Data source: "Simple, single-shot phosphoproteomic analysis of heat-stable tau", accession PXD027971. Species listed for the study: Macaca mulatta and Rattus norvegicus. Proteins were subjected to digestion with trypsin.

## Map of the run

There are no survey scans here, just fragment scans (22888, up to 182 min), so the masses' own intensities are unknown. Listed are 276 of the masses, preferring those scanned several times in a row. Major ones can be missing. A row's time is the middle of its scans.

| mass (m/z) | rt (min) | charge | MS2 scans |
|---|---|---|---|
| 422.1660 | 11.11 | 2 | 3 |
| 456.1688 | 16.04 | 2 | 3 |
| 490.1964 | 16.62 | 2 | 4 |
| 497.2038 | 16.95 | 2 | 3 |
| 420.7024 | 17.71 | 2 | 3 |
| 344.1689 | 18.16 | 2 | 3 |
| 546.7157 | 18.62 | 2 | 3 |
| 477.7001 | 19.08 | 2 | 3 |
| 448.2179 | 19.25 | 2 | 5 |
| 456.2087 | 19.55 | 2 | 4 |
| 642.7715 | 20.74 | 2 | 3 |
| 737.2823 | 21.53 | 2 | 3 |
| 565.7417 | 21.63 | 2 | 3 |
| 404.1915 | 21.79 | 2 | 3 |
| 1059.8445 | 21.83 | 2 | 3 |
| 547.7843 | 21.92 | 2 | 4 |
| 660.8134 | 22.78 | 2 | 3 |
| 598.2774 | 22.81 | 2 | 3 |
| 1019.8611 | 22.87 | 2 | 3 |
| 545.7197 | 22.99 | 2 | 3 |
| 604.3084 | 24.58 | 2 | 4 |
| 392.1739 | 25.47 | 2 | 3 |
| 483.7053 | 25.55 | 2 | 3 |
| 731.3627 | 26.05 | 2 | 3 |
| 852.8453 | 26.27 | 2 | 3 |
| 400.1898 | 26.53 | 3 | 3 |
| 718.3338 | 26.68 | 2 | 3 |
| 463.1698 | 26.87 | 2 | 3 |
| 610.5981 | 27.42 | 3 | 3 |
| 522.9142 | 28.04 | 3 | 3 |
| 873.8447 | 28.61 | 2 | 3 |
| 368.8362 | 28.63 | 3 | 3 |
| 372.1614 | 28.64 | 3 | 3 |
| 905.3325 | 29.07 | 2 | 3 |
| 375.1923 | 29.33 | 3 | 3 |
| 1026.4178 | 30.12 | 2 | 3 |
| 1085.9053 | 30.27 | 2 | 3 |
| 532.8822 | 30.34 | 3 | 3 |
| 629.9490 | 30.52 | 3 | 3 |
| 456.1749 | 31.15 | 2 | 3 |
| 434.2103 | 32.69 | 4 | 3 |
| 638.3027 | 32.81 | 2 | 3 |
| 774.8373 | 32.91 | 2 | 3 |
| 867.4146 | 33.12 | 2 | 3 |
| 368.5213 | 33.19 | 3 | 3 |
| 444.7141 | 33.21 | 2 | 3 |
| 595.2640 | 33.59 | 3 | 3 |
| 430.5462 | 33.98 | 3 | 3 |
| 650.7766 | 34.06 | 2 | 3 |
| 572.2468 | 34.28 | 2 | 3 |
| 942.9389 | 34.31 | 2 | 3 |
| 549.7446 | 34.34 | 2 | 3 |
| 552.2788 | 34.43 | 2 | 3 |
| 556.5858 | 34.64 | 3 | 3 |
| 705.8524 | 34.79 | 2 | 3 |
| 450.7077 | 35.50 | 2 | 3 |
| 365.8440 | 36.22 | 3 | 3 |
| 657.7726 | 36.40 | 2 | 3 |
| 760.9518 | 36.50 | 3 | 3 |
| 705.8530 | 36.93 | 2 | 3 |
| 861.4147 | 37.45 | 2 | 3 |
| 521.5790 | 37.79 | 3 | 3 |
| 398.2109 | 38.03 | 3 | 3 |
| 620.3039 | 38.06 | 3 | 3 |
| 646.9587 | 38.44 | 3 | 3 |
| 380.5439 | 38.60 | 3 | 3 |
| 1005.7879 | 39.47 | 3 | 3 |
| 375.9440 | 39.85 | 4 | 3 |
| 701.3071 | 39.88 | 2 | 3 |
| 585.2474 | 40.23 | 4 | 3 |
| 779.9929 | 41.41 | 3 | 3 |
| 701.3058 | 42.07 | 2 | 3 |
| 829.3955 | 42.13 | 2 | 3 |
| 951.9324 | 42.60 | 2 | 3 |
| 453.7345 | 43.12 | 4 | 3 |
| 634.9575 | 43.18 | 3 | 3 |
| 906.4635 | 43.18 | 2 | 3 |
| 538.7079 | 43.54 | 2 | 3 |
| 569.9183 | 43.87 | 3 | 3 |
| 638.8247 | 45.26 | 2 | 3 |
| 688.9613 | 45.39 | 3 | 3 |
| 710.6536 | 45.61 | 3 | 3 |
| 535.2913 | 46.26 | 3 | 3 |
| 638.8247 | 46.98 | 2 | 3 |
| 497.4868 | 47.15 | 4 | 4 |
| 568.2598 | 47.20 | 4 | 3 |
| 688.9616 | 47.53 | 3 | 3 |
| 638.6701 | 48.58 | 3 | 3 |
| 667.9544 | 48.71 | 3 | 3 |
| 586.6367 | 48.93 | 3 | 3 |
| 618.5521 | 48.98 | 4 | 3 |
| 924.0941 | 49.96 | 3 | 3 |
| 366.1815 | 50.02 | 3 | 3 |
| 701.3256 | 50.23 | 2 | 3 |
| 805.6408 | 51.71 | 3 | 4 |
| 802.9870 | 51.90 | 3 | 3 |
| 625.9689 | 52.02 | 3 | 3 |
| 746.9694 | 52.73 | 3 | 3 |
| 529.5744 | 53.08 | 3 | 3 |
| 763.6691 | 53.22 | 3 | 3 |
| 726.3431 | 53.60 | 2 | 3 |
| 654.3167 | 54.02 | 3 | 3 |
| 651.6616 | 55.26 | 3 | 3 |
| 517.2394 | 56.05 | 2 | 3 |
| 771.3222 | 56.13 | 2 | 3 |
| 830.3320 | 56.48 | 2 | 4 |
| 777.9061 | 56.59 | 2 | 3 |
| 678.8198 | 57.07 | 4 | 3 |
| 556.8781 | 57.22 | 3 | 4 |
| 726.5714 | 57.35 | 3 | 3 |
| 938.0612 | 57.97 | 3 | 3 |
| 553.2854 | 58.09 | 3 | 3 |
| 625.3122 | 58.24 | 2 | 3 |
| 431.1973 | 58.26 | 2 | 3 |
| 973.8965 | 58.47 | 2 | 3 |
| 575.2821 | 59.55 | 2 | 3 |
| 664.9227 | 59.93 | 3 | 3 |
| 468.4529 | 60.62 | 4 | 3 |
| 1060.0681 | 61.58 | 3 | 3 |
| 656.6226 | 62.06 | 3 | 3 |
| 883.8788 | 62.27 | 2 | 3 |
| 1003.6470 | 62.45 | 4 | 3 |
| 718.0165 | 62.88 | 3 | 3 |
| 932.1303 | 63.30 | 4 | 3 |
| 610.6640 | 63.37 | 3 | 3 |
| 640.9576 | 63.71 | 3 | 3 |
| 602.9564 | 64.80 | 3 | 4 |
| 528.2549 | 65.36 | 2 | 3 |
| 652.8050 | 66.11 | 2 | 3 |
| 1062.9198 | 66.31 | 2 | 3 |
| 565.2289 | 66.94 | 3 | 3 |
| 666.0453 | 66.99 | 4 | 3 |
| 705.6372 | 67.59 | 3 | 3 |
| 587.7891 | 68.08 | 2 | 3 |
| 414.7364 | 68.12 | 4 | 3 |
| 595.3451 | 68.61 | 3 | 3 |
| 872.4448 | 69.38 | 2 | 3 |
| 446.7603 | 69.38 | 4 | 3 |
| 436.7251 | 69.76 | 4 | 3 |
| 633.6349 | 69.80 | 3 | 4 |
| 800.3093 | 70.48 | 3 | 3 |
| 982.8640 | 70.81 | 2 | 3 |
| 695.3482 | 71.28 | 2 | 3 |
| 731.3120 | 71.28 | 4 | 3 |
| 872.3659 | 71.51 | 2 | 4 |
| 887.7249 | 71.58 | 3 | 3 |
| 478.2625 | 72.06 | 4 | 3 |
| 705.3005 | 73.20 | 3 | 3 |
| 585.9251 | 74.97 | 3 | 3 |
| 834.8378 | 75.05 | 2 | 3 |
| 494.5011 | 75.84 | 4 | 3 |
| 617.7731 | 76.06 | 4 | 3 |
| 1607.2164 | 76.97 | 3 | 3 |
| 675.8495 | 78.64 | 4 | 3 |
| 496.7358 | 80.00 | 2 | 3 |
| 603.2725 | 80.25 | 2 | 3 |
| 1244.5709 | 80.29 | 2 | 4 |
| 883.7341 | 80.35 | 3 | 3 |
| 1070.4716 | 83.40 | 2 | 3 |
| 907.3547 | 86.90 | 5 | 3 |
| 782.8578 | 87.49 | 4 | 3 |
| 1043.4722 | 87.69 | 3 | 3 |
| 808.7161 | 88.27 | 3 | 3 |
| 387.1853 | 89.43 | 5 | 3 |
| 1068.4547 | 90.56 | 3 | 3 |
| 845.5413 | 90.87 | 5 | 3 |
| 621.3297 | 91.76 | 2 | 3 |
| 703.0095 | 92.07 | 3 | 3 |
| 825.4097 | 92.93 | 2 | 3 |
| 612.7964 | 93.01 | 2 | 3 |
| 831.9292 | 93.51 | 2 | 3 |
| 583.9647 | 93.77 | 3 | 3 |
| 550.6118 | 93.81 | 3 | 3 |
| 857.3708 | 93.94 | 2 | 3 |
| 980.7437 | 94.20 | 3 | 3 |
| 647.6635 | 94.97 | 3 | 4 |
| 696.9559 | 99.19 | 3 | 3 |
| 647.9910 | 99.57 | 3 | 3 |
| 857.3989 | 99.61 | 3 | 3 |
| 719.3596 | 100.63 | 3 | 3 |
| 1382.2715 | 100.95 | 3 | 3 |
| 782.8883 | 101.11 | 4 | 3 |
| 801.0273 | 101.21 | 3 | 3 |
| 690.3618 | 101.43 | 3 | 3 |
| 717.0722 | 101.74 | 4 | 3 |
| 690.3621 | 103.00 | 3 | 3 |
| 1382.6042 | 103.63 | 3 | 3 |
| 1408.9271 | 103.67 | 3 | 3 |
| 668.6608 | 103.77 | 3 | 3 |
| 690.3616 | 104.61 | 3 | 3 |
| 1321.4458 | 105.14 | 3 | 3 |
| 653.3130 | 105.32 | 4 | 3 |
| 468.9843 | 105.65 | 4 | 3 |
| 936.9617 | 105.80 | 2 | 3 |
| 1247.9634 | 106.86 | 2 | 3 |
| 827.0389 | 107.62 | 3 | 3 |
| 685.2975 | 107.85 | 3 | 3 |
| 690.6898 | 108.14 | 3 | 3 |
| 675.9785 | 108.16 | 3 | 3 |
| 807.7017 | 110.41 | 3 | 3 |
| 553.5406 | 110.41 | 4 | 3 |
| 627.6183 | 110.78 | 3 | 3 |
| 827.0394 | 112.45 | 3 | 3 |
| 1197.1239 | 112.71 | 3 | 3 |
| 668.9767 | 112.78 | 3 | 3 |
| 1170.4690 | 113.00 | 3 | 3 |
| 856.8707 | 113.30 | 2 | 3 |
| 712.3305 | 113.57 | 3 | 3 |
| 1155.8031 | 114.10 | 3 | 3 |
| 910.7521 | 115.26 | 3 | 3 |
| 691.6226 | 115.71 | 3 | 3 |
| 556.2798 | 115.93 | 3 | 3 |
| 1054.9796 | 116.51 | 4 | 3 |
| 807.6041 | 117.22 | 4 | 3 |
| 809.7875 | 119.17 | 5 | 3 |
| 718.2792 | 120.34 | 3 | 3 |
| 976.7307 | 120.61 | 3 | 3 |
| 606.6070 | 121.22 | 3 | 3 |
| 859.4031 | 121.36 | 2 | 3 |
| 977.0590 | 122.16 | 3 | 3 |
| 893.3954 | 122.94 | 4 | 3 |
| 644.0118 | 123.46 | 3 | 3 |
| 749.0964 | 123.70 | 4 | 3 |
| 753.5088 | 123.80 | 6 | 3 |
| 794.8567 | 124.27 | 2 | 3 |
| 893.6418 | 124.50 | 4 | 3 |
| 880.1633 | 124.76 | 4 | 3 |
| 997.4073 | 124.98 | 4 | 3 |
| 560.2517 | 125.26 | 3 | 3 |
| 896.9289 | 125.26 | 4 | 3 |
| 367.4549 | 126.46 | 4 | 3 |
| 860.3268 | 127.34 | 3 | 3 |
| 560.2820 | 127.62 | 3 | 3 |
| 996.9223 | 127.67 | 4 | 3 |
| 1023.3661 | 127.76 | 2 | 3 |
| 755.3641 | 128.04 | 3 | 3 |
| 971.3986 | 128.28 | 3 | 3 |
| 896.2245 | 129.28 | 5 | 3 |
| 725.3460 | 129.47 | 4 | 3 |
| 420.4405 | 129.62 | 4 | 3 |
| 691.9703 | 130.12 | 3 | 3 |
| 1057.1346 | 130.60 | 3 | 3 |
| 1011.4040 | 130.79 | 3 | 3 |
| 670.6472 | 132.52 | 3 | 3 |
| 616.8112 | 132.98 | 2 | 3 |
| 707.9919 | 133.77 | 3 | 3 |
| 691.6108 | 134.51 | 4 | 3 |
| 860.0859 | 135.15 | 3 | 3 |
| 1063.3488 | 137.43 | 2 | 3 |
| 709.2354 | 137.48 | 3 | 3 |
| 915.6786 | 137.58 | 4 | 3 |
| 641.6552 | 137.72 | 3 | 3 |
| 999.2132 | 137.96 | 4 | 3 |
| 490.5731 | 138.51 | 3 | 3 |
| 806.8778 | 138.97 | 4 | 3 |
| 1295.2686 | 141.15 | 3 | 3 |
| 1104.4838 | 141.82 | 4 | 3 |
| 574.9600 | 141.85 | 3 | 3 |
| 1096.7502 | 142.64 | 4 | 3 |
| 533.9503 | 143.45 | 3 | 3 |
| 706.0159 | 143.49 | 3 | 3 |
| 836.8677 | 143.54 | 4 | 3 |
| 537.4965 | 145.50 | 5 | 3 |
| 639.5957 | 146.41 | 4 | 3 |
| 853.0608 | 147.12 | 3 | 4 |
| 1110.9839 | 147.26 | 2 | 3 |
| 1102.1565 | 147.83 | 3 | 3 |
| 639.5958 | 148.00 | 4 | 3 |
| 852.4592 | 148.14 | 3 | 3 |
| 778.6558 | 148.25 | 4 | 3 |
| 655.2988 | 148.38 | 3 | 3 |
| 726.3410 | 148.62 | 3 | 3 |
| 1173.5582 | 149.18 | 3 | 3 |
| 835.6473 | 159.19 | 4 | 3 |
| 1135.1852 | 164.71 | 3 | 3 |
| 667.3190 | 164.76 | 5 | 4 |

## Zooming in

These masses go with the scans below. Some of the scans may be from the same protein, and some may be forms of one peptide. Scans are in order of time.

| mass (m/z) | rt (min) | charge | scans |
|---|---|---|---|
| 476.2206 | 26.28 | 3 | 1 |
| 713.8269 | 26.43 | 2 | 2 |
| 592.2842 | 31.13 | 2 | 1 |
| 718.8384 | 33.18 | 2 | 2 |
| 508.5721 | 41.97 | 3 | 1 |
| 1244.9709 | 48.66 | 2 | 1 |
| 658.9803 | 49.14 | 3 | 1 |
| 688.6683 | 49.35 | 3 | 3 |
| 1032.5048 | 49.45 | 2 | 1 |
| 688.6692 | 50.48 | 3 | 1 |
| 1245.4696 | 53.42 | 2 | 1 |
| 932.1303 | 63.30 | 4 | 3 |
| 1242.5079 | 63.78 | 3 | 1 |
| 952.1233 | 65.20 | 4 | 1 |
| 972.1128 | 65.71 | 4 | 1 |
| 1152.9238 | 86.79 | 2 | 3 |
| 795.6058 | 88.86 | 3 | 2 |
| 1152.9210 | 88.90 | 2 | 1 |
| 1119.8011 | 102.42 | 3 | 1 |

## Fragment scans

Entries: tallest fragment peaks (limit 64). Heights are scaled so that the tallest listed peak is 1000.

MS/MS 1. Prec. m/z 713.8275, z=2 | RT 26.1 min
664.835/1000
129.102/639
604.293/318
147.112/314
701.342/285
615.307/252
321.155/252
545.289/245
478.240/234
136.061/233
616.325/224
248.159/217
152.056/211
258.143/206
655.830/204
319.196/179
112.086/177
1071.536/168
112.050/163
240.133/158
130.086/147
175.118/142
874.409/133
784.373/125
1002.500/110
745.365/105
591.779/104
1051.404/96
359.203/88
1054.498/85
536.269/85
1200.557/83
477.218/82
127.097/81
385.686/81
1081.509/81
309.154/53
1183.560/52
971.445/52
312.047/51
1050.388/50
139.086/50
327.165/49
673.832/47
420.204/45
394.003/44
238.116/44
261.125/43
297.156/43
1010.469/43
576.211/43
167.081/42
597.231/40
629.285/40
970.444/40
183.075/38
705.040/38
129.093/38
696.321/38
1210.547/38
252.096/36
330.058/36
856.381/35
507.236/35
What each peak is: 129.102 is y1-18 | 130.086 is y1-17 | 147.112 is y1 | 240.133 is b2-18 | 248.159 is y2 | 258.143 is b2 | 319.196 is y3 | 327.165 is b3-98 | 536.269 is y10-98(2+) | 545.289 is y5 | 591.779 is b11-98(2+) | 616.325 is y6 | 664.835 is parent-98(2+) | 745.365 is y7 | 784.373 is b7-98 | 874.409 is y8 | 1002.500 is y9 | 1010.469 is b9-98 | 1081.509 is b10-98 | 1200.557 is y11-98
Proposed peptide: KES[+79.9663]KEEAPEATK
Match confidence: 99%
Alternatives: none
Source protein: Microtubule-associated protein 1B (Map1b, P15205, Rattus norvegicus)

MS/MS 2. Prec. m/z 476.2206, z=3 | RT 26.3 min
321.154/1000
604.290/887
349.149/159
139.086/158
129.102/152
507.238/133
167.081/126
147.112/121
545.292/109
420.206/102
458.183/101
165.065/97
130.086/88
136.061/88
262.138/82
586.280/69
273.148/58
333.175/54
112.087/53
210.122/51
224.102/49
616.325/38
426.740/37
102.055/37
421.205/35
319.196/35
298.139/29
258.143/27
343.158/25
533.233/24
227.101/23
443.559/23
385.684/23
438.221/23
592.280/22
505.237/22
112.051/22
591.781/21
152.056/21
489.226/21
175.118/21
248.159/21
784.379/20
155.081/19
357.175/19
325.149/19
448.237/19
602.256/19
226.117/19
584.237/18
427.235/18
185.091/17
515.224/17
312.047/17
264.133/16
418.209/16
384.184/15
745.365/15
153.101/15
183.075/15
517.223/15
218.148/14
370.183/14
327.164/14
The same neutral mass as scan 1, in a different charge state and at about the same time. Shared peaks include scan 1's b2, y1, y2, y3, y5, y6 and y7.
What each peak is: 102.055 is imm E | 129.102 is y1-18 | 130.086 is y1-17 | 147.112 is y1 | 248.159 is y2 | 258.143 is b2 | 273.148 is y5(2+) | 319.196 is y3 | 327.164 is b3-98 | 357.175 is b6-98(2+) | 443.559 is parent-98(3+) | 448.237 is y4 | 545.292 is y5 | 591.781 is b11-98(2+) | 592.280 is b11-98(2+) isotope | 616.325 is y6 | 745.365 is y7 | 784.379 is b7-98
Proposed peptide: KES[+79.9663]KEEAPEATK
Match confidence: 90%
Alternatives: none
Source protein: Microtubule-associated protein 1B (Map1b, P15205, Rattus norvegicus)

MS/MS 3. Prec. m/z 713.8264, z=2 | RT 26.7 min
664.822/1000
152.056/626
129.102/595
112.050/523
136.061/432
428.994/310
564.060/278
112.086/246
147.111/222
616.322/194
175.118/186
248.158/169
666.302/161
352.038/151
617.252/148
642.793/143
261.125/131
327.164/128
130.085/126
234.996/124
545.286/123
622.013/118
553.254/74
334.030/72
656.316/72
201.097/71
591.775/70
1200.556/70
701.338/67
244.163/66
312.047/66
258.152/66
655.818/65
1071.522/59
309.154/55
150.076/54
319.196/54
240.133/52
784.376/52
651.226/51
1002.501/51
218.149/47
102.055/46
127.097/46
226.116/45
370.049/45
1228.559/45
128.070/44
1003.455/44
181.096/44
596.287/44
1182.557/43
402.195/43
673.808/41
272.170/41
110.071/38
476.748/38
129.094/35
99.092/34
The same neutral mass as scan 2, in a different charge state and at about the same time. Recurring here: that scan's y1, y2, y3, y5 and y6.
What each peak is: 102.055 is imm E | 129.102 is y1-18 | 130.085 is y1-17 | 147.111 is y1 | 240.133 is b2-18 | 248.158 is y2 | 319.196 is y3 | 327.164 is b3-98 | 545.286 is y5 | 591.775 is b11-98(2+) | 616.322 is y6 | 784.376 is b7-98 | 1002.501 is y9 | 1071.522 is y10-98 | 1182.557 is b11-98 | 1200.556 is y11-98
Proposed peptide: KES[+79.9663]KEEAPEATK
Match confidence: 99%
Alternatives: none
Source protein: Microtubule-associated protein 1B (Map1b, P15205, Rattus norvegicus)

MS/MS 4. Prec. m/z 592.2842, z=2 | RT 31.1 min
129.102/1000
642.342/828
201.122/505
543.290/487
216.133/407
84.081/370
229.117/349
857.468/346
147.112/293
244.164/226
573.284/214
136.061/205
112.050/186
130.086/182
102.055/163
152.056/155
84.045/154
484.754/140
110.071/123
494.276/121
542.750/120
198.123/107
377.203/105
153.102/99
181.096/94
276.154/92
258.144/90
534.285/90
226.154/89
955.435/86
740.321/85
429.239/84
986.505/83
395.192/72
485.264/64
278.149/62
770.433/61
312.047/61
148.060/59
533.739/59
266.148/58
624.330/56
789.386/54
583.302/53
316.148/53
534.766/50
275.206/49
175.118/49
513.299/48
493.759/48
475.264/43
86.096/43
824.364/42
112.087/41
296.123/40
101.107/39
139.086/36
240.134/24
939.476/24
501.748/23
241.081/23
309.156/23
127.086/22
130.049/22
What each peak is: 84.045 is imm E-18 | 84.081 is imm K-17 | 101.107 is imm K | 102.055 is imm E | 129.102 is y1-18 | 130.086 is y1-17 | 147.112 is y1 | 198.123 is internal SK-18 | 201.122 is a2 | 216.133 is internal SK | 226.154 is internal KP | 229.117 is b2 | 258.144 is y2-18 | 276.154 is y2 | 316.148 is b3 | 377.203 is y3 | 429.239 is y8-98(2+) | 493.759 is y9-98(2+) | 533.739 is y9-18(2+) | 542.750 is y9(2+) | 543.290 is parent-98(2+) | 642.342 is y6-98 | 740.321 is y6 | 770.433 is y7-98 | 857.468 is y8-98 | 939.476 is b9-98 | 955.435 is y8 | 986.505 is y9-98
Proposed peptide: VESKPS[+79.9663]VTEK
Match confidence: 95%
Alternatives: none
Source protein: Microtubule-associated protein 1B (Map1b, P15205, Rattus norvegicus)

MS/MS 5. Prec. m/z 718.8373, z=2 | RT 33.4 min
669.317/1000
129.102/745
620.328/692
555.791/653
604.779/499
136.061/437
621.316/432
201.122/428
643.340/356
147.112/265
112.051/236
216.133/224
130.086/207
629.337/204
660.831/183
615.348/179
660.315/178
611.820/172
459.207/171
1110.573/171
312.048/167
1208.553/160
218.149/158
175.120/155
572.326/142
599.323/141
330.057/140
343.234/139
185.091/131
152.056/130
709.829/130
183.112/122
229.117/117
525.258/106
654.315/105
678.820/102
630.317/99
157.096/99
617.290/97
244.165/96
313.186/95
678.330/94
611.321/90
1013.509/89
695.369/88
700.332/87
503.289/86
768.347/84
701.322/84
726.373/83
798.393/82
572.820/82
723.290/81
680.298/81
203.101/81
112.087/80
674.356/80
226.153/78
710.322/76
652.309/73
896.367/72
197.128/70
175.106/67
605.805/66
What each peak is: 129.102 is y1-18 | 130.086 is y1-17 | 147.112 is y1 | 201.122 is a2 | 229.117 is b2 | 313.186 is internal PSK | 343.234 is y3 | 555.791 is y10-98(2+) | 604.779 is y10(2+) | 654.315 is y11(2+) | 709.829 is parent-18(2+) | 710.322 is parent-17(2+) | 798.393 is y7-98 | 896.367 is y7 | 1013.509 is y9-98 | 1110.573 is y10-98 | 1208.553 is y10
Proposed peptide: EVPSKEEQS[+79.9663]PVK
Match confidence: 95%
Alternatives: none
Source protein: Microtubule-associated protein 1B (Map1b, P15205, Rattus norvegicus)

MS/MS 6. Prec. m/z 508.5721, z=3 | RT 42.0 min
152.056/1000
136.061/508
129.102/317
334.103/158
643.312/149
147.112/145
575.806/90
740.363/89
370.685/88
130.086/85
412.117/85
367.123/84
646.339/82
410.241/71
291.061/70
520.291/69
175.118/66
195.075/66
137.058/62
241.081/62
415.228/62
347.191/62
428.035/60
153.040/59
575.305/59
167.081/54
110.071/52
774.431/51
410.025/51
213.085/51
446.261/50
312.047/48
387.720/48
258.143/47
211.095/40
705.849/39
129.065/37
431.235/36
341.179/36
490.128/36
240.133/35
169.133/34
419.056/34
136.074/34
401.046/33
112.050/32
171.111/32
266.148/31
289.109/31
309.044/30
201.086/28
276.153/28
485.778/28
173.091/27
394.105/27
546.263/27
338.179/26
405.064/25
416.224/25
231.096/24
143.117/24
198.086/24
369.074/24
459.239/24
What each peak is: 129.102 is y1-18 | 130.086 is y1-17 | 147.112 is y1 | 231.096 is a2 | 241.081 is b2-18 | 258.143 is y2-18 | 276.153 is y2 | 347.191 is y3 | 387.720 is y7(2+) | 446.261 is y4 | 485.778 is y9(2+) | 520.291 is y10-98(2+) | 575.305 is y5 | 646.339 is y6 | 774.431 is y7
Proposed peptide: EEQS[+79.9663]PVKAEVAEK
Match confidence: 99%
Alternatives: none
Source protein: Microtubule-associated protein 1B (Map1b, P15205, Rattus norvegicus)

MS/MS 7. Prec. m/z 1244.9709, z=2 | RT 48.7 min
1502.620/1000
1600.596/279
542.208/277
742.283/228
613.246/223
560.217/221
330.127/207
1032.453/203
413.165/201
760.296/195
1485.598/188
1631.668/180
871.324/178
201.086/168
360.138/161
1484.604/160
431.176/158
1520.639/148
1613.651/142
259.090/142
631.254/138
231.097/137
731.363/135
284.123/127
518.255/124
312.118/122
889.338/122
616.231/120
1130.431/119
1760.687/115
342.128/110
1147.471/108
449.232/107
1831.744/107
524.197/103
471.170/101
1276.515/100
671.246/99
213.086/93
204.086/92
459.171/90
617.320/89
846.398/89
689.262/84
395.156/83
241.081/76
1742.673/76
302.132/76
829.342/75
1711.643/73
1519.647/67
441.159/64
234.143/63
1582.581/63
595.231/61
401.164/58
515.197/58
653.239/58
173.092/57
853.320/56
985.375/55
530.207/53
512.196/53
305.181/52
What each peak is: 173.092 is a2 | 201.086 is b2 | 213.086 is internal ET-18 | 231.097 is internal ET | 234.143 is y2 | 241.081 is internal EE-18 | 259.090 is internal EE | 284.123 is b3-18 | 302.132 is b3 | 305.181 is y3 | 312.118 is internal EEA-18 | 330.127 is internal EEA | 342.128 is internal ETE-18 | 360.138 is internal ETE | 413.165 is b4-18 | 431.176 is b4 | 449.232 is y5 | 459.171 is internal EEAE | 471.170 is internal PEED | 518.255 is y6-98 | 542.208 is b5-18 | 560.217 is b5 | 613.246 is b6-18 | 616.231 is y6 | 617.320 is y7-98 | 631.254 is b6 | 731.363 is y8-98 | 742.283 is b7-18 | 760.296 is b7 | 829.342 is y8 | 846.398 is y9-98 | 871.324 is b8-18 | 889.338 is b8 | 1032.453 is y11-98 | 1130.431 is y11 | 1147.471 is y12-98 | 1276.515 is y13-98 | 1502.620 is y15-98 | 1582.581 is y15-18 | 1600.596 is y15 | 1631.668 is y16-98 | 1760.687 is y17-98 | 1831.744 is y18-98
Proposed peptide: AETEEAEEPEEDGEDNVS[+79.9663]GSASK
Match confidence: 95%
Alternatives: none
Source protein: Microtubule-associated protein 1B (Map1b, P15205, Rattus norvegicus)

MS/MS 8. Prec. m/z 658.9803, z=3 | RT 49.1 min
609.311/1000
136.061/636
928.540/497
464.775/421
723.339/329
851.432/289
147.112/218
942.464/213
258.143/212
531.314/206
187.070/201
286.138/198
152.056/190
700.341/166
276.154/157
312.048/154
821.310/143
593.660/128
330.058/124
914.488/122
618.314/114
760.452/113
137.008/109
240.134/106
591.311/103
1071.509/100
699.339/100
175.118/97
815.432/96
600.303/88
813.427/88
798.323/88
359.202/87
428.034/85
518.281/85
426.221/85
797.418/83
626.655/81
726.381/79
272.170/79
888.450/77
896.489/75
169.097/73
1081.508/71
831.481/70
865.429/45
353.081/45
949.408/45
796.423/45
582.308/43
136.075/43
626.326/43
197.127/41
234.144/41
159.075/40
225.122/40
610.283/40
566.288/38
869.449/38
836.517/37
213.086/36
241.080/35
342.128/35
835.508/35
What each peak is: 147.112 is y1 | 159.075 is a2 | 187.070 is b2 | 234.144 is y2 | 464.775 is y9(2+) | 531.314 is y5 | 760.452 is y7 | 821.310 is b7-98 | 831.481 is y8 | 928.540 is y9 | 949.408 is b8-98
Proposed peptide: ADS[+79.9663]RES[+79.9663]LKPATKPLSSK
Match confidence: 99%
Alternatives: none
Source protein: Microtubule-associated protein 1B (Map1b, P15205, Rattus norvegicus)

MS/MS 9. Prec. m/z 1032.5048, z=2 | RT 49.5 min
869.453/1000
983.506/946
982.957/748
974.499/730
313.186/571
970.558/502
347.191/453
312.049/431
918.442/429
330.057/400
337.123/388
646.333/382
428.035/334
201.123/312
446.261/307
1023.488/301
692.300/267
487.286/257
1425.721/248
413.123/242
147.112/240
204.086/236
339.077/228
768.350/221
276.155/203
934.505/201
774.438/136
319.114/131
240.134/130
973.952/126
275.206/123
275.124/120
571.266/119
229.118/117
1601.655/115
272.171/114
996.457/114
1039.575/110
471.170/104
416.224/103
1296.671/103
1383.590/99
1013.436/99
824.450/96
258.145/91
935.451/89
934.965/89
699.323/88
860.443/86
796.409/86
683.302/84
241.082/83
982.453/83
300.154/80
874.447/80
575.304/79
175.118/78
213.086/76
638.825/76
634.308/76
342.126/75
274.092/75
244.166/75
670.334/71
Compared with scan 6, the neutral mass is about 540.30 Da heavier. Recurring here: that scan's y1, y2, y3, y4, y5, y6 and y7.
What each peak is: 147.112 is y1 | 201.123 is a2 | 229.118 is b2 | 258.145 is y2-18 | 276.155 is y2 | 300.154 is internal AEV | 313.186 is internal PSK | 347.191 is y3 | 446.261 is y4 | 571.266 is internal PSKEE | 575.304 is y5 | 646.333 is y6 | 670.334 is b6 | 774.438 is y7 | 869.453 is y16-98(2+) | 918.442 is y16(2+) | 970.558 is y9 | 983.506 is parent-98(2+) | 996.457 is b9-98 | 1023.488 is parent-18(2+) | 1039.575 is y10-98 | 1296.671 is y12-98 | 1425.721 is y13-98
Proposed peptide: EVPSKEEQS[+79.9663]PVKAEVAEK
Match confidence: 90%
Alternatives: none
Source protein: Microtubule-associated protein 1B (Map1b, P15205, Rattus norvegicus)

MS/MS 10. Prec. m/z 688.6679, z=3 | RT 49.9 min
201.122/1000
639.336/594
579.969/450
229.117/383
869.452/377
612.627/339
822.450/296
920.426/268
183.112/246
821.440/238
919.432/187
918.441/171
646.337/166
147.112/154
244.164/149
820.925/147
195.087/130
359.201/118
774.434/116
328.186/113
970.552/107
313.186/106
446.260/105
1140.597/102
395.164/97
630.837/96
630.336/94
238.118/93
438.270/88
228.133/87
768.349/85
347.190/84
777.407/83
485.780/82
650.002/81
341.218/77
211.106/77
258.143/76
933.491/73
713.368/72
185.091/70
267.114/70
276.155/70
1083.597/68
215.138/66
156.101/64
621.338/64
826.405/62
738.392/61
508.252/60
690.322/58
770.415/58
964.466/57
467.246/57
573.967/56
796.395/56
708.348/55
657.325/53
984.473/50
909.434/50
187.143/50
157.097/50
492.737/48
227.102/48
The same neutral mass as scan 9, in a different charge state and at about the same time. The peaks in common include scan 9's y1, y2, y3, y4, y6, y7, y9 and y16(2+).
What each peak is: 147.112 is y1 | 201.122 is a2 | 211.106 is b2-18 | 229.117 is b2 | 258.143 is y2-18 | 276.155 is y2 | 313.186 is internal PSK | 347.190 is y3 | 446.260 is y4 | 485.780 is y9(2+) | 612.627 is y16(3+) | 646.337 is y6 | 713.368 is y13-98(2+) | 774.434 is y7 | 777.407 is y14-98(2+) | 820.925 is y15-98(2+) | 826.405 is y14(2+) | 869.452 is y16-98(2+) | 909.434 is b8-18 | 918.441 is y16(2+) | 970.552 is y9
Proposed peptide: EVPSKEEQS[+79.9663]PVKAEVAEK
Match confidence: 99%
Alternatives: none
Source protein: Microtubule-associated protein 1B (Map1b, P15205, Rattus norvegicus)

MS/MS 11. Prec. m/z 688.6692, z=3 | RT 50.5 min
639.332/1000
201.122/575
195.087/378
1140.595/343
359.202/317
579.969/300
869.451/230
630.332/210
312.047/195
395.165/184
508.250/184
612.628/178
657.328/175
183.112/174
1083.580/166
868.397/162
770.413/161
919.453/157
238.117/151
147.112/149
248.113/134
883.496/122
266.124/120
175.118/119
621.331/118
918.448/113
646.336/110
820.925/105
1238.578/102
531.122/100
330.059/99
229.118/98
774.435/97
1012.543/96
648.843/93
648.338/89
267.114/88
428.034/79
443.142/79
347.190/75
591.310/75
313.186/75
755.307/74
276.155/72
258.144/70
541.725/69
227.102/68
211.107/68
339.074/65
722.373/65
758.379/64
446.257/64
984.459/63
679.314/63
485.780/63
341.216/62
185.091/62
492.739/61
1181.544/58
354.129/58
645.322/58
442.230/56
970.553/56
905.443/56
The same precursor as scan 10. The peaks in common include that scan's y3, y4, y6, y7, y9, y9(2+), y16(2+) and y16(3+).
What each peak is: 147.112 is y1 | 201.122 is a2 | 211.107 is b2-18 | 229.118 is b2 | 258.144 is y2-18 | 276.155 is y2 | 313.186 is internal PSK | 347.190 is y3 | 442.230 is internal PSKE | 446.257 is y4 | 485.780 is y9(2+) | 612.628 is y16(3+) | 646.336 is y6 | 648.843 is y12-98(2+) | 774.435 is y7 | 820.925 is y15-98(2+) | 869.451 is y16-98(2+) | 918.448 is y16(2+) | 970.553 is y9
Proposed peptide: EVPSKEEQS[+79.9663]PVKAEVAEK
Match confidence: 90%
Alternatives: EVPS[+79.9663]KEEQSPVKAEVAEK, probability 5%
Same sequence; the site is what is uncertain.
Source protein: Microtubule-associated protein 1B (Map1b, P15205, Rattus norvegicus)

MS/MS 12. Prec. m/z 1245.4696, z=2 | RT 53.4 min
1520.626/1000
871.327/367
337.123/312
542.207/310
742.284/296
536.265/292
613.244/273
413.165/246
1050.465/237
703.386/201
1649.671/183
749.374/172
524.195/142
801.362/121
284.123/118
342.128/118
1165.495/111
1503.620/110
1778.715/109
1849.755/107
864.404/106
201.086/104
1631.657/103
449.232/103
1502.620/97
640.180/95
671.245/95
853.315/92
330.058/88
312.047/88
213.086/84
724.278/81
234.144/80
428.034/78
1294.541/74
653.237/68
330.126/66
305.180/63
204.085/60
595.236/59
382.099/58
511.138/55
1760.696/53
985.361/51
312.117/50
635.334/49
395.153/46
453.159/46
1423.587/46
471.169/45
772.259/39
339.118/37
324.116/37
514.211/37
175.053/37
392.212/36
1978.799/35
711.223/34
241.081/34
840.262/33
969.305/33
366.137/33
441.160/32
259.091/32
What each peak is: 201.086 is b2 | 234.144 is y2 | 241.081 is internal EE-18 | 259.091 is internal EE | 284.123 is b3-98 | 305.180 is y3 | 312.117 is internal EEA-18 | 330.126 is internal EEA | 382.099 is b3 | 392.212 is y4 | 413.165 is b4-98 | 449.232 is y5 | 471.169 is internal PEED | 511.138 is b4 | 536.265 is y6 | 542.207 is b5-98 | 613.244 is b6-98 | 635.334 is y7 | 640.180 is b5 | 711.223 is b6 | 742.284 is b7-98 | 749.374 is y8 | 840.262 is b7 | 864.404 is y9 | 871.327 is b8-98 | 969.305 is b8 | 1050.465 is y11 | 1165.495 is y12 | 1294.541 is y13 | 1423.587 is y14 | 1502.620 is y15-18 | 1503.620 is y15-17 | 1520.626 is y15 | 1631.657 is y16-18 | 1649.671 is y16 | 1760.696 is y17-18 | 1778.715 is y17 | 1849.755 is y18 | 1978.799 is y19
Proposed peptide: AET[+79.9663]EEAEEPEEDGEDNVSGSASK isolated at M+1
Match confidence: 99%
Alternatives: none
Source protein: Microtubule-associated protein 1B (Map1b, P15205, Rattus norvegicus)

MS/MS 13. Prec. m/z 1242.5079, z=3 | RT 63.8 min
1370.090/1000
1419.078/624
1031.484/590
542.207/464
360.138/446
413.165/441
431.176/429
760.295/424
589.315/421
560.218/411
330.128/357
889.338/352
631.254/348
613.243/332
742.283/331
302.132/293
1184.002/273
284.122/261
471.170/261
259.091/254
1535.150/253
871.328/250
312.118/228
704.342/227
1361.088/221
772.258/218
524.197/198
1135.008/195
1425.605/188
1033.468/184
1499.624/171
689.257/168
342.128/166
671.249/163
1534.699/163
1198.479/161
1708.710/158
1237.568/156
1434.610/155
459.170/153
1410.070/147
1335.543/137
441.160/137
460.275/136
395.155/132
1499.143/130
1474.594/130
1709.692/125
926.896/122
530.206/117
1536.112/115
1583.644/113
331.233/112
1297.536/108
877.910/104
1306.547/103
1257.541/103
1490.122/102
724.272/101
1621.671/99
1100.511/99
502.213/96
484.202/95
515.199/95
Relative to scan 7, the neutral mass is about 1236.57 Da heavier. Recurring here: scan 7's b3, b4, b5, b6, b7 and b8.
What each peak is: 259.091 is internal EE | 284.122 is b3-18 | 302.132 is b3 | 312.118 is internal EEA-18 | 330.128 is internal EEA | 331.233 is y3 | 342.128 is internal ETE-18 | 360.138 is internal ETE | 413.165 is b4-18 | 431.176 is b4 | 459.170 is internal EEAE | 460.275 is y4 | 471.170 is internal PEED | 530.206 is internal KHS[+79.9663]P | 542.207 is b5-18 | 560.218 is b5 | 589.315 is y5 | 613.243 is b6-18 | 631.254 is b6 | 704.342 is y6 | 742.283 is b7-18 | 760.295 is b7 | 871.328 is b8-18 | 877.910 is y17-98(2+) | 889.338 is b8 | 926.896 is y17(2+) | 1031.484 is y9 | 1100.511 is y10-98 | 1135.008 is y22-98(2+) | 1184.002 is y22(2+) | 1198.479 is y10 | 1237.568 is y11-98 | 1335.543 is y11 | 1370.090 is y26-98(2+) | 1410.070 is y26-18(2+) | 1419.078 is y26(2+) | 1434.610 is y27-98(2+) | 1474.594 is y27-18(2+) | 1499.143 is y28-98(2+) | 1583.644 is y29(2+)
Proposed peptide: AETEEAEEPEEDGEDNVSGSASKHS[+79.9663]PTEDEEIAK
Match confidence: 98%
Alternatives: none
Source protein: Microtubule-associated protein 1B (Map1b, P15205, Rattus norvegicus)

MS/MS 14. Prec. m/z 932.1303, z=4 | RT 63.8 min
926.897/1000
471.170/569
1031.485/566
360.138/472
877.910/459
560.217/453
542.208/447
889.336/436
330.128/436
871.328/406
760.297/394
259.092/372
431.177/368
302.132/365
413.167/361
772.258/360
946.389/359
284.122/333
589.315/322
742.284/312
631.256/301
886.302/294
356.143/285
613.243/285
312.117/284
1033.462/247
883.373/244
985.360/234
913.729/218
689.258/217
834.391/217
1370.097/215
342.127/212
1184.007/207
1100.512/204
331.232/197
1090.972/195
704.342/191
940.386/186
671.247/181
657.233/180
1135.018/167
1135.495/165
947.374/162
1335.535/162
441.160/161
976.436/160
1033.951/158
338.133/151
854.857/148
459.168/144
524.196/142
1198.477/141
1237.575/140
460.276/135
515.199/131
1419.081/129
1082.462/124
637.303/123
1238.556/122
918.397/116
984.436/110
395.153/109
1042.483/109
Same neutral mass as scan 13, in a different charge state and at about the same time. Shared peaks include scan 13's y5, y6, y9, y10, y11, y17(2+), y22(2+) and y26(2+).
What each peak is: 259.092 is internal EE | 284.122 is b3-18 | 302.132 is b3 | 312.117 is internal EEA-18 | 330.128 is internal EEA | 331.232 is y3 | 338.133 is internal EEP-18 | 342.127 is internal ETE-18 | 356.143 is internal EEP | 360.138 is internal ETE | 413.167 is b4-18 | 431.177 is b4 | 459.168 is internal EEAE | 460.276 is y4 | 471.170 is internal PEED | 542.208 is b5-18 | 560.217 is b5 | 589.315 is y5 | 613.243 is b6-18 | 631.256 is b6 | 657.233 is internal PEEDGE | 704.342 is y6 | 742.284 is b7-18 | 760.297 is b7 | 834.391 is y16-98(2+) | 871.328 is b8-18 | 877.910 is y17-98(2+) | 883.373 is y16(2+) | 889.336 is b8 | 918.397 is y17-17(2+) | 926.897 is y17(2+) | 946.389 is y26(3+) | 976.436 is y18(2+) | 1031.485 is y9 | 1033.462 is y19(2+) | 1082.462 is y20-17(2+) | 1090.972 is y20(2+) | 1100.512 is y10-98 | 1135.018 is y22-98(2+) | 1184.007 is y22(2+) | 1198.477 is y10 | 1237.575 is y11-98 | 1335.535 is y11 | 1370.097 is y26-98(2+) | 1419.081 is y26(2+)
Proposed peptide: AETEEAEEPEEDGEDNVSGSASKHS[+79.9663]PTEDEEIAK
Match confidence: 98%
Alternatives: none
Source protein: Microtubule-associated protein 1B (Map1b, P15205, Rattus norvegicus)

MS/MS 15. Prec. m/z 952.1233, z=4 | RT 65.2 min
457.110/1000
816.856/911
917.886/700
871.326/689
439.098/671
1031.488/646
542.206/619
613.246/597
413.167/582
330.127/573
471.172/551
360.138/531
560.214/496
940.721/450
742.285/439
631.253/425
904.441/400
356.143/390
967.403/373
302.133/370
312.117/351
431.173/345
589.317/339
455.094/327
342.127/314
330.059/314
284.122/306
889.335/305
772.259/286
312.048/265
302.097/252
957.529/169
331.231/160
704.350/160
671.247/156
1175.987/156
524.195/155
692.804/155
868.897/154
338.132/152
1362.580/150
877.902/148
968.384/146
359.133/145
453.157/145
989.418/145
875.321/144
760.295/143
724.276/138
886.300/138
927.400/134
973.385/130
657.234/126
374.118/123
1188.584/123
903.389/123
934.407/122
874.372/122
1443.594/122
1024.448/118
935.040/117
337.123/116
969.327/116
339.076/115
What each peak is: 284.122 is b3-18 | 302.097 is internal EDG | 302.133 is b3 | 312.117 is internal EEA-18 | 330.127 is internal EEA | 331.231 is y3 | 338.132 is internal EEP-18 | 342.127 is internal ETE-18 | 356.143 is internal EEP | 360.138 is internal ETE | 374.118 is internal EED | 413.167 is b4-18 | 431.173 is b4 | 471.172 is internal PEED | 542.206 is b5-18 | 560.214 is b5 | 589.317 is y5 | 613.246 is b6-18 | 631.253 is b6 | 657.234 is internal PEEDGE | 704.350 is y6 | 742.285 is b7-18 | 760.295 is b7 | 871.326 is b8-18 | 874.372 is y16-98(2+) | 889.335 is b8 | 917.886 is y17-98(2+) | 968.384 is b9-18 | 1024.448 is y19-98(2+) | 1031.488 is y9
Proposed peptide: AETEEAEEPEEDGEDNVSGS[+79.9663]ASKHS[+79.9663]PTEDEEIAK
Match confidence: 40%
Alternatives: AETEEAEEPEEDGEDNVSGSAS[+79.9663]KHS[+79.9663]PTEDEEIAK, probability 25%; AETEEAEEPEEDGEDNVSGS[+79.9663]AS[+79.9663]KHSPTEDEEIAK, probability 10%; AETEEAEEPEEDGEDNVS[+79.9663]GSASKHS[+79.9663]PTEDEEIAK, probability 5%
Same sequence; the site is what is uncertain.
Source protein: Microtubule-associated protein 1B (Map1b, P15205, Rattus norvegicus)

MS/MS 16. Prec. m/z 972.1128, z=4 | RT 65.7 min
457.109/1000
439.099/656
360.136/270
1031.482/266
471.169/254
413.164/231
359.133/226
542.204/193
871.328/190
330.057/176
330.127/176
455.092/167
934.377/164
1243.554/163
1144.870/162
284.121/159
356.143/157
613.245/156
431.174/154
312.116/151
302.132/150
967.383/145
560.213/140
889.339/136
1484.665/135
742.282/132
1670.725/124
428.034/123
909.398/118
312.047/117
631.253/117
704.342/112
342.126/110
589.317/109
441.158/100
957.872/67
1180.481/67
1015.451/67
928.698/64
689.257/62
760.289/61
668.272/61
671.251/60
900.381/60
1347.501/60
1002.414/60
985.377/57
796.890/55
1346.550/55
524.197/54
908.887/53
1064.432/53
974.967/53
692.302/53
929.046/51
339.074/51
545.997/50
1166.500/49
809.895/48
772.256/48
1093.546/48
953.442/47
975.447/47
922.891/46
What each peak is: 284.121 is b3-18 | 302.132 is b3 | 312.116 is internal EEA-18 | 330.127 is internal EEA | 342.126 is internal ETE-18 | 356.143 is internal EEP | 360.136 is internal ETE | 413.164 is b4-18 | 431.174 is b4 | 471.169 is internal PEED | 542.204 is b5-18 | 560.213 is b5 | 589.317 is y5 | 613.245 is b6-18 | 631.253 is b6 | 668.272 is y11(2+) | 704.342 is y6 | 742.282 is b7-18 | 760.289 is b7 | 871.328 is b8-18 | 889.339 is b8 | 957.872 is y17-98(2+) | 1031.482 is y9 | 1064.432 is y19-98(2+)
Proposed peptide: AETEEAEEPEEDGEDNVS[+79.9663]GS[+79.9663]ASKHS[+79.9663]PTEDEEIAK
Match confidence: 35%
Alternatives: AETEEAEEPEEDGEDNVS[+79.9663]GSAS[+79.9663]KHS[+79.9663]PTEDEEIAK, probability 30%; AETEEAEEPEEDGEDNVSGS[+79.9663]AS[+79.9663]KHS[+79.9663]PTEDEEIAK, probability 20%
Same sequence; the site is what is uncertain.
Source protein: Microtubule-associated protein 1B (Map1b, P15205, Rattus norvegicus)

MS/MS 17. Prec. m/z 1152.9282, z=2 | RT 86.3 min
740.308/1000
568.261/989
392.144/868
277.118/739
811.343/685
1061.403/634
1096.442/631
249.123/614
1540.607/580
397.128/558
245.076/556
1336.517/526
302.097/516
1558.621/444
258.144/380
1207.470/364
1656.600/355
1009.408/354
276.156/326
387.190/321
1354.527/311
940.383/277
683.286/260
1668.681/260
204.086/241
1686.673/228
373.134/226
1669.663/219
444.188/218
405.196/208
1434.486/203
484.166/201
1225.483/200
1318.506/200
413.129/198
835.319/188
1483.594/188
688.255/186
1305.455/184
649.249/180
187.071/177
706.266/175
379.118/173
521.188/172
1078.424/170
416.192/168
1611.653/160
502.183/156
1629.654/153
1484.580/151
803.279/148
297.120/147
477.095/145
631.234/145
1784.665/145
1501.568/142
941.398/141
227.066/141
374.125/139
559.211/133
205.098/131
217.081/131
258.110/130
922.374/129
What each peak is: 187.071 is internal EG | 205.098 is internal GF | 217.081 is internal ES | 227.066 is internal ED-18 | 245.076 is internal ED | 249.123 is a2 | 258.110 is internal EGA | 258.144 is y2-18 | 276.156 is y2 | 277.118 is b2 | 302.097 is internal DEG | 373.134 is internal DEGA | 387.190 is y3-18 | 392.144 is b3 | 405.196 is y3 | 521.188 is b4 | 568.261 is y4 | 631.234 is b6-18 | 649.249 is b6 | 683.286 is y5 | 688.255 is b7-18 | 706.266 is b7 | 740.308 is y6 | 811.343 is y7 | 835.319 is b8-18 | 922.374 is y8-18 | 940.383 is y8 | 1009.408 is y9-98 | 1096.442 is y10-98 | 1225.483 is y11-98 | 1305.455 is y11-18 | 1354.527 is y12-98 | 1434.486 is y12-18 | 1558.621 is y14-98 | 1629.654 is y15-98 | 1656.600 is y14 | 1686.673 is y16-98 | 1784.665 is y16
Proposed peptide: FEDEGAGFEESS[+79.9663]EAGDYEEK
Match confidence: 80%
Alternatives: FEDEGAGFEES[+79.9663]SEAGDYEEK, probability 10%
Same sequence; the site is what is uncertain.
Source protein: Microtubule-associated protein 1B (Map1b, P15205, Rattus norvegicus)

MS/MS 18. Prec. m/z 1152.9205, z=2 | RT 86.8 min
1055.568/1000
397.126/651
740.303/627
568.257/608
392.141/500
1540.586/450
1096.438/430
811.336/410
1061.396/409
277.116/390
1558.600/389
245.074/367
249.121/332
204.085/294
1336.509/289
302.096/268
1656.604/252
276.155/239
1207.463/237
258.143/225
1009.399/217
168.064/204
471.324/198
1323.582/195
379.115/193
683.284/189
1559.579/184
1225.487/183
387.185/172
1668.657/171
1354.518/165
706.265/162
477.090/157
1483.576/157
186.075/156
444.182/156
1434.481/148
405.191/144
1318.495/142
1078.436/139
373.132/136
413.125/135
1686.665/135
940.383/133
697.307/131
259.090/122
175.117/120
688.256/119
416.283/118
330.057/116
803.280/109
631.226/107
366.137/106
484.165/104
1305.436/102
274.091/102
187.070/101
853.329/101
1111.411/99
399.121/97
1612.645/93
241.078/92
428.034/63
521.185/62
What each peak is: 187.070 is internal EG | 241.078 is internal EE-18 | 245.074 is internal ED | 249.121 is a2 | 258.143 is y2-18 | 259.090 is internal EE | 276.155 is y2 | 277.116 is b2 | 302.096 is internal DEG | 373.132 is internal DEGA | 387.185 is y3-18 | 392.141 is b3 | 405.191 is y3 | 521.185 is b4 | 568.257 is y4 | 631.226 is b6-18 | 683.284 is y5 | 688.256 is b7-18 | 706.265 is b7 | 740.303 is y6 | 811.336 is y7 | 853.329 is b8 | 940.383 is y8 | 1009.399 is y9-98 | 1096.438 is y10-98 | 1111.411 is b10 | 1225.487 is y11-98 | 1305.436 is y11-18 | 1354.518 is y12-98 | 1434.481 is y12-18 | 1558.600 is y14-98 | 1686.665 is y16-98
Proposed peptide: FEDEGAGFEESS[+79.9663]EAGDYEEK
Match confidence: 95%
Alternatives: FEDEGAGFEES[+79.9663]SEAGDYEEK, probability 5%
Same sequence; the site is what is uncertain.
Source protein: Microtubule-associated protein 1B (Map1b, P15205, Rattus norvegicus)

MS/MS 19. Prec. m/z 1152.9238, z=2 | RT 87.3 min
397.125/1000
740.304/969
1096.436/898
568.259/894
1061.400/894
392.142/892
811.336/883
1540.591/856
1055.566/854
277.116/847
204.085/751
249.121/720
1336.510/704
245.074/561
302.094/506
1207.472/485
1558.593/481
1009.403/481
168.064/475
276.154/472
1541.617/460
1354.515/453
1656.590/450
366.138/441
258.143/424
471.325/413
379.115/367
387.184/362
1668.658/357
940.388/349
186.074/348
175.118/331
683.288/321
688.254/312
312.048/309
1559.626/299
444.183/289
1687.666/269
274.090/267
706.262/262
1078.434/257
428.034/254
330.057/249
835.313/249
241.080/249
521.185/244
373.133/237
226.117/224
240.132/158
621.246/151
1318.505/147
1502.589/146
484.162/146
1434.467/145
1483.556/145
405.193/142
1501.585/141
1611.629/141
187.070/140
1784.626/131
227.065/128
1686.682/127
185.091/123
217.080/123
Same precursor as scan 18. Recurring here: scan 18's b7, y2, y3, y4, y5, y6, y7 and y8.
What each peak is: 187.070 is internal EG | 217.080 is internal ES | 227.065 is internal ED-18 | 245.074 is internal ED | 249.121 is a2 | 258.143 is y2-18 | 276.154 is y2 | 277.116 is b2 | 302.094 is internal DEG | 373.133 is internal DEGA | 387.184 is y3-18 | 392.142 is b3 | 405.193 is y3 | 521.185 is b4 | 568.259 is y4 | 683.288 is y5 | 688.254 is b7-18 | 706.262 is b7 | 740.304 is y6 | 811.336 is y7 | 835.313 is b8-18 | 940.388 is y8 | 1009.403 is y9-98 | 1096.436 is y10-98 | 1354.515 is y12-98 | 1434.467 is y12-18 | 1501.585 is y13-98 | 1502.589 is y13-98 isotope | 1558.593 is y14-98 | 1656.590 is y14 | 1686.682 is y16-98 | 1784.626 is y16
Proposed peptide: FEDEGAGFEESS[+79.9663]EAGDYEEK
Match confidence: 75%
Alternatives: FEDEGAGFEES[+79.9663]SEAGDYEEK, probability 25%
Same sequence; the site is what is uncertain.
Source protein: Microtubule-associated protein 1B (Map1b, P15205, Rattus norvegicus)

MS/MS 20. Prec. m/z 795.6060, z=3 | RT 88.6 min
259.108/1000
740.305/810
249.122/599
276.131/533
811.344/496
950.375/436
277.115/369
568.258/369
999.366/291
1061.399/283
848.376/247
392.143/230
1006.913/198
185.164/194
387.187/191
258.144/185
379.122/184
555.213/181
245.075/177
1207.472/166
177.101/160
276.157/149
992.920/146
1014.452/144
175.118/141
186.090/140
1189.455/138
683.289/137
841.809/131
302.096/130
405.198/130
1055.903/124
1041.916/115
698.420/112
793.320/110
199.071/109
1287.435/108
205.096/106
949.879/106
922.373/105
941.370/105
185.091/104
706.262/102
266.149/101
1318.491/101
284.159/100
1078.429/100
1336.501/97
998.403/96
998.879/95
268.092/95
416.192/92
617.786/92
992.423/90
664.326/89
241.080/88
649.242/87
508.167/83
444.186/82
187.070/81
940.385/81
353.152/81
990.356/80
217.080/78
Against scan 18, the neutral mass is about 79.97 Da heavier. Shared peaks include scan 18's b7, y2, y3, y4, y5, y6, y7 and y8.
What each peak is: 177.101 is internal GF-28 | 187.070 is internal EG | 205.096 is internal GF | 217.080 is internal ED-28 | 245.075 is internal ED | 249.122 is a2 | 258.144 is y2-18 | 259.108 is b2-18 | 276.131 is internal AGF | 276.157 is y2 | 277.115 is b2 | 302.096 is internal DEG | 387.187 is y3-18 | 392.143 is b3 | 405.198 is y3 | 568.258 is y4 | 649.242 is b6 | 683.289 is y5 | 706.262 is b7 | 740.305 is y6 | 793.320 is y7-18 | 811.344 is y7 | 922.373 is y8-18 | 940.385 is y8
Proposed peptide: FEDEGAGFEES[+79.9663]S[+79.9663]EAGDYEEK
Match confidence: 99%
Alternatives: none
Source protein: Microtubule-associated protein 1B (Map1b, P15205, Rattus norvegicus)

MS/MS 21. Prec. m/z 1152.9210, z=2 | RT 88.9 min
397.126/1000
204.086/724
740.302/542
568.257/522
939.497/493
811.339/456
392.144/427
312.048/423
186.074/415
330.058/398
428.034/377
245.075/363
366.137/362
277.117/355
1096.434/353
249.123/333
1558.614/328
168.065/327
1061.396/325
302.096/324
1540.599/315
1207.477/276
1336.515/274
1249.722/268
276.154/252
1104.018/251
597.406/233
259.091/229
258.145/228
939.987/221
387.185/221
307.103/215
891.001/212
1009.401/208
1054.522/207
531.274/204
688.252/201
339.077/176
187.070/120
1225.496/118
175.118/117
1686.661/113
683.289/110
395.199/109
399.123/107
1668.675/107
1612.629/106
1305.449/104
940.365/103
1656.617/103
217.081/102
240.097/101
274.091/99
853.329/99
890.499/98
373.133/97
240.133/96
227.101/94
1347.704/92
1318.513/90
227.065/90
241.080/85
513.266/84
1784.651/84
The same precursor as scan 18, but 2 min later. Shared peaks include that scan's b2, b3, b8, y2, y4, y5, y6 and y7.
What each peak is: 249.123 is a2 | 258.145 is y2-18 | 276.154 is y2 | 277.117 is b2 | 302.096 is internal DEG | 373.133 is internal DEGA | 387.185 is y3-18 | 392.144 is b3 | 568.257 is y4 | 683.289 is y5 | 688.252 is b7-18 | 740.302 is y6 | 811.339 is y7 | 853.329 is b8 | 1009.401 is y9-98 | 1096.434 is y10-98 | 1225.496 is y11-98 | 1305.449 is y11-18 | 1558.614 is y14-98 | 1656.617 is y14 | 1686.661 is y16-98 | 1784.651 is y16
Proposed peptide: FEDEGAGFEESS[+79.9663]EAGDYEEK
Match confidence: 85%
Alternatives: FEDEGAGFEES[+79.9663]SEAGDYEEK, probability 10%
Same sequence; the site is what is uncertain.
Source protein: Microtubule-associated protein 1B (Map1b, P15205, Rattus norvegicus)

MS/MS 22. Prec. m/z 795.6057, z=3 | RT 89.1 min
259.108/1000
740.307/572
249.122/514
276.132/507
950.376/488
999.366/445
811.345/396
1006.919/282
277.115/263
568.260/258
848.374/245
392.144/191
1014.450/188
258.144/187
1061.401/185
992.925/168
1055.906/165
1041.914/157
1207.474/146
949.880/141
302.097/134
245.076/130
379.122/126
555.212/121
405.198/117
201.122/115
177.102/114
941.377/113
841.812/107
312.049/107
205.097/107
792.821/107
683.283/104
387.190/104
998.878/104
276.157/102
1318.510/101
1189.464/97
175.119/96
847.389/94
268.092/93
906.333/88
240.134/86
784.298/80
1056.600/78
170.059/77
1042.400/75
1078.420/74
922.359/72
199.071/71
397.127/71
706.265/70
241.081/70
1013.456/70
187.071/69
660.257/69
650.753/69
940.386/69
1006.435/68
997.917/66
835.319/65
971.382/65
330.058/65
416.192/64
The same precursor as scan 20. Recurring here: scan 20's b7, y2, y3, y4, y5, y6, y7 and y8.
What each peak is: 249.122 is a2 | 258.144 is y2-18 | 259.108 is b2-18 | 276.132 is internal AGF | 276.157 is y2 | 277.115 is b2 | 302.097 is internal DEG | 387.190 is y3-18 | 392.144 is b3 | 405.198 is y3 | 568.260 is y4 | 683.283 is y5 | 706.265 is b7 | 740.307 is y6 | 811.345 is y7 | 835.319 is b8-18 | 940.386 is y8
Proposed peptide: FEDEGAGFEES[+79.9663]S[+79.9663]EAGDYEEK
Match confidence: 99%
Alternatives: none
Source protein: Microtubule-associated protein 1B (Map1b, P15205, Rattus norvegicus)

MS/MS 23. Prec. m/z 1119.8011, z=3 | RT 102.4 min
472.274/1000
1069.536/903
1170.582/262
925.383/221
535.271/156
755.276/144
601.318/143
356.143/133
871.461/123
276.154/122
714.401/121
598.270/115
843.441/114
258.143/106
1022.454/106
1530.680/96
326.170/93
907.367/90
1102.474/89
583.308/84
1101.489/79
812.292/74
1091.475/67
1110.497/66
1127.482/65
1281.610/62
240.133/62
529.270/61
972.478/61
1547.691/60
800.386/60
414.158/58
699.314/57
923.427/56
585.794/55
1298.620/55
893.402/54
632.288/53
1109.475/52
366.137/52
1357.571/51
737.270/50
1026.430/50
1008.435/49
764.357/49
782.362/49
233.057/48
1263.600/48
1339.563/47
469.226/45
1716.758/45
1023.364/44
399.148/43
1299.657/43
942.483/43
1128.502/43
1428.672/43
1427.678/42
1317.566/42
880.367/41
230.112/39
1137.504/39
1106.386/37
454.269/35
What each peak is: 230.112 is internal QT | 258.143 is y2-18 | 276.154 is y2 | 326.170 is internal EPV | 356.143 is internal PEE | 399.148 is internal PDEG | 469.226 is internal PEEL | 472.274 is y4 | 535.271 is y9(2+) | 583.308 is y5-18 | 585.794 is y10(2+) | 598.270 is internal PEELE | 601.318 is y5 | 714.401 is y6 | 755.276 is b8-98 | 843.441 is y7 | 972.478 is y8 | 1069.536 is y9 | 1170.582 is y10 | 1281.610 is y11-17 | 1357.571 is b14-98 | 1427.678 is y12 | 1428.672 is y12 isotope | 1716.758 is y14
Proposed peptide: SAES[+79.9663]PDEGITTTEGEGEC[+57.0215]EQTPEELEPVEK
Match confidence: 75%
Alternatives: S[+79.9663]AESPDEGITTTEGEGEC[+57.0215]EQTPEELEPVEK, probability 10%
Same sequence; the site is what is uncertain.
Source protein: Microtubule-associated protein 1B (Map1b, P15205, Rattus norvegicus)

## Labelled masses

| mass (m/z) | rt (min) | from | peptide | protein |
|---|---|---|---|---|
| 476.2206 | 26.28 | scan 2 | KES[+79.9663]KEEAPEATK | Map1b |
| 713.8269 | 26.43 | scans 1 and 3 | KES[+79.9663]KEEAPEATK | Map1b |
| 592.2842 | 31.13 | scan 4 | VESKPS[+79.9663]VTEK | Map1b |
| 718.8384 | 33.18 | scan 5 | EVPSKEEQS[+79.9663]PVK | Map1b |
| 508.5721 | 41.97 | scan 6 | EEQS[+79.9663]PVKAEVAEK | Map1b |
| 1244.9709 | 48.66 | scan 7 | AETEEAEEPEEDGEDNVS[+79.9663]GSASK | Map1b |
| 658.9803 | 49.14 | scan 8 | ADS[+79.9663]RES[+79.9663]LKPATKPLSSK | Map1b |
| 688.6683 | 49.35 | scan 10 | EVPSKEEQS[+79.9663]PVKAEVAEK | Map1b |
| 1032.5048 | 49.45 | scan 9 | EVPSKEEQS[+79.9663]PVKAEVAEK | Map1b |
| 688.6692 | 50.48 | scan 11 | EVPSKEEQS[+79.9663]PVKAEVAEK (site uncertain) | Map1b |
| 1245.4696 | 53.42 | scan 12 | AET[+79.9663]EEAEEPEEDGEDNVSGSASK isolated at M+1 | Map1b |
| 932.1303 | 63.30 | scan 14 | AETEEAEEPEEDGEDNVSGSASKHS[+79.9663]PTEDEEIAK | Map1b |
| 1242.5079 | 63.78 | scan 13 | AETEEAEEPEEDGEDNVSGSASKHS[+79.9663]PTEDEEIAK | Map1b |
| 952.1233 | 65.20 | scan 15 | AETEEAEEPEEDGEDNVSGS[+79.9663]ASKHS[+79.9663]PTEDEEIAK (site uncertain) | Map1b |
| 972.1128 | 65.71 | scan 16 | AETEEAEEPEEDGEDNVS[+79.9663]GS[+79.9663]ASKHS[+79.9663]PTEDEEIAK (site uncertain) | Map1b |
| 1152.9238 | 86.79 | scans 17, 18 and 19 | FEDEGAGFEESS[+79.9663]EAGDYEEK (site uncertain) | Map1b |
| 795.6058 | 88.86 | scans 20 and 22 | FEDEGAGFEES[+79.9663]S[+79.9663]EAGDYEEK | Map1b |
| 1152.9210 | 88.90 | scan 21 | FEDEGAGFEESS[+79.9663]EAGDYEEK (site uncertain) | Map1b |
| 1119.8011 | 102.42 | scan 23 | SAES[+79.9663]PDEGITTTEGEGEC[+57.0215]EQTPEELEPVEK (site uncertain) | Map1b |

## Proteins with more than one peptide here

- Scans 1, 2, 3, 4, 5, 6, 7, 8, 9, 10, 11, 12, 13, 14, 15, 16, 17, 18, 19, 20, 21, 22 and 23: 10 peptides of Microtubule-associated protein 1B (Map1b, P15205, Rattus norvegicus). These scans cover residues 539-555, 559-570, 596-623, 881-910 and 919-972 of its 2461 residues.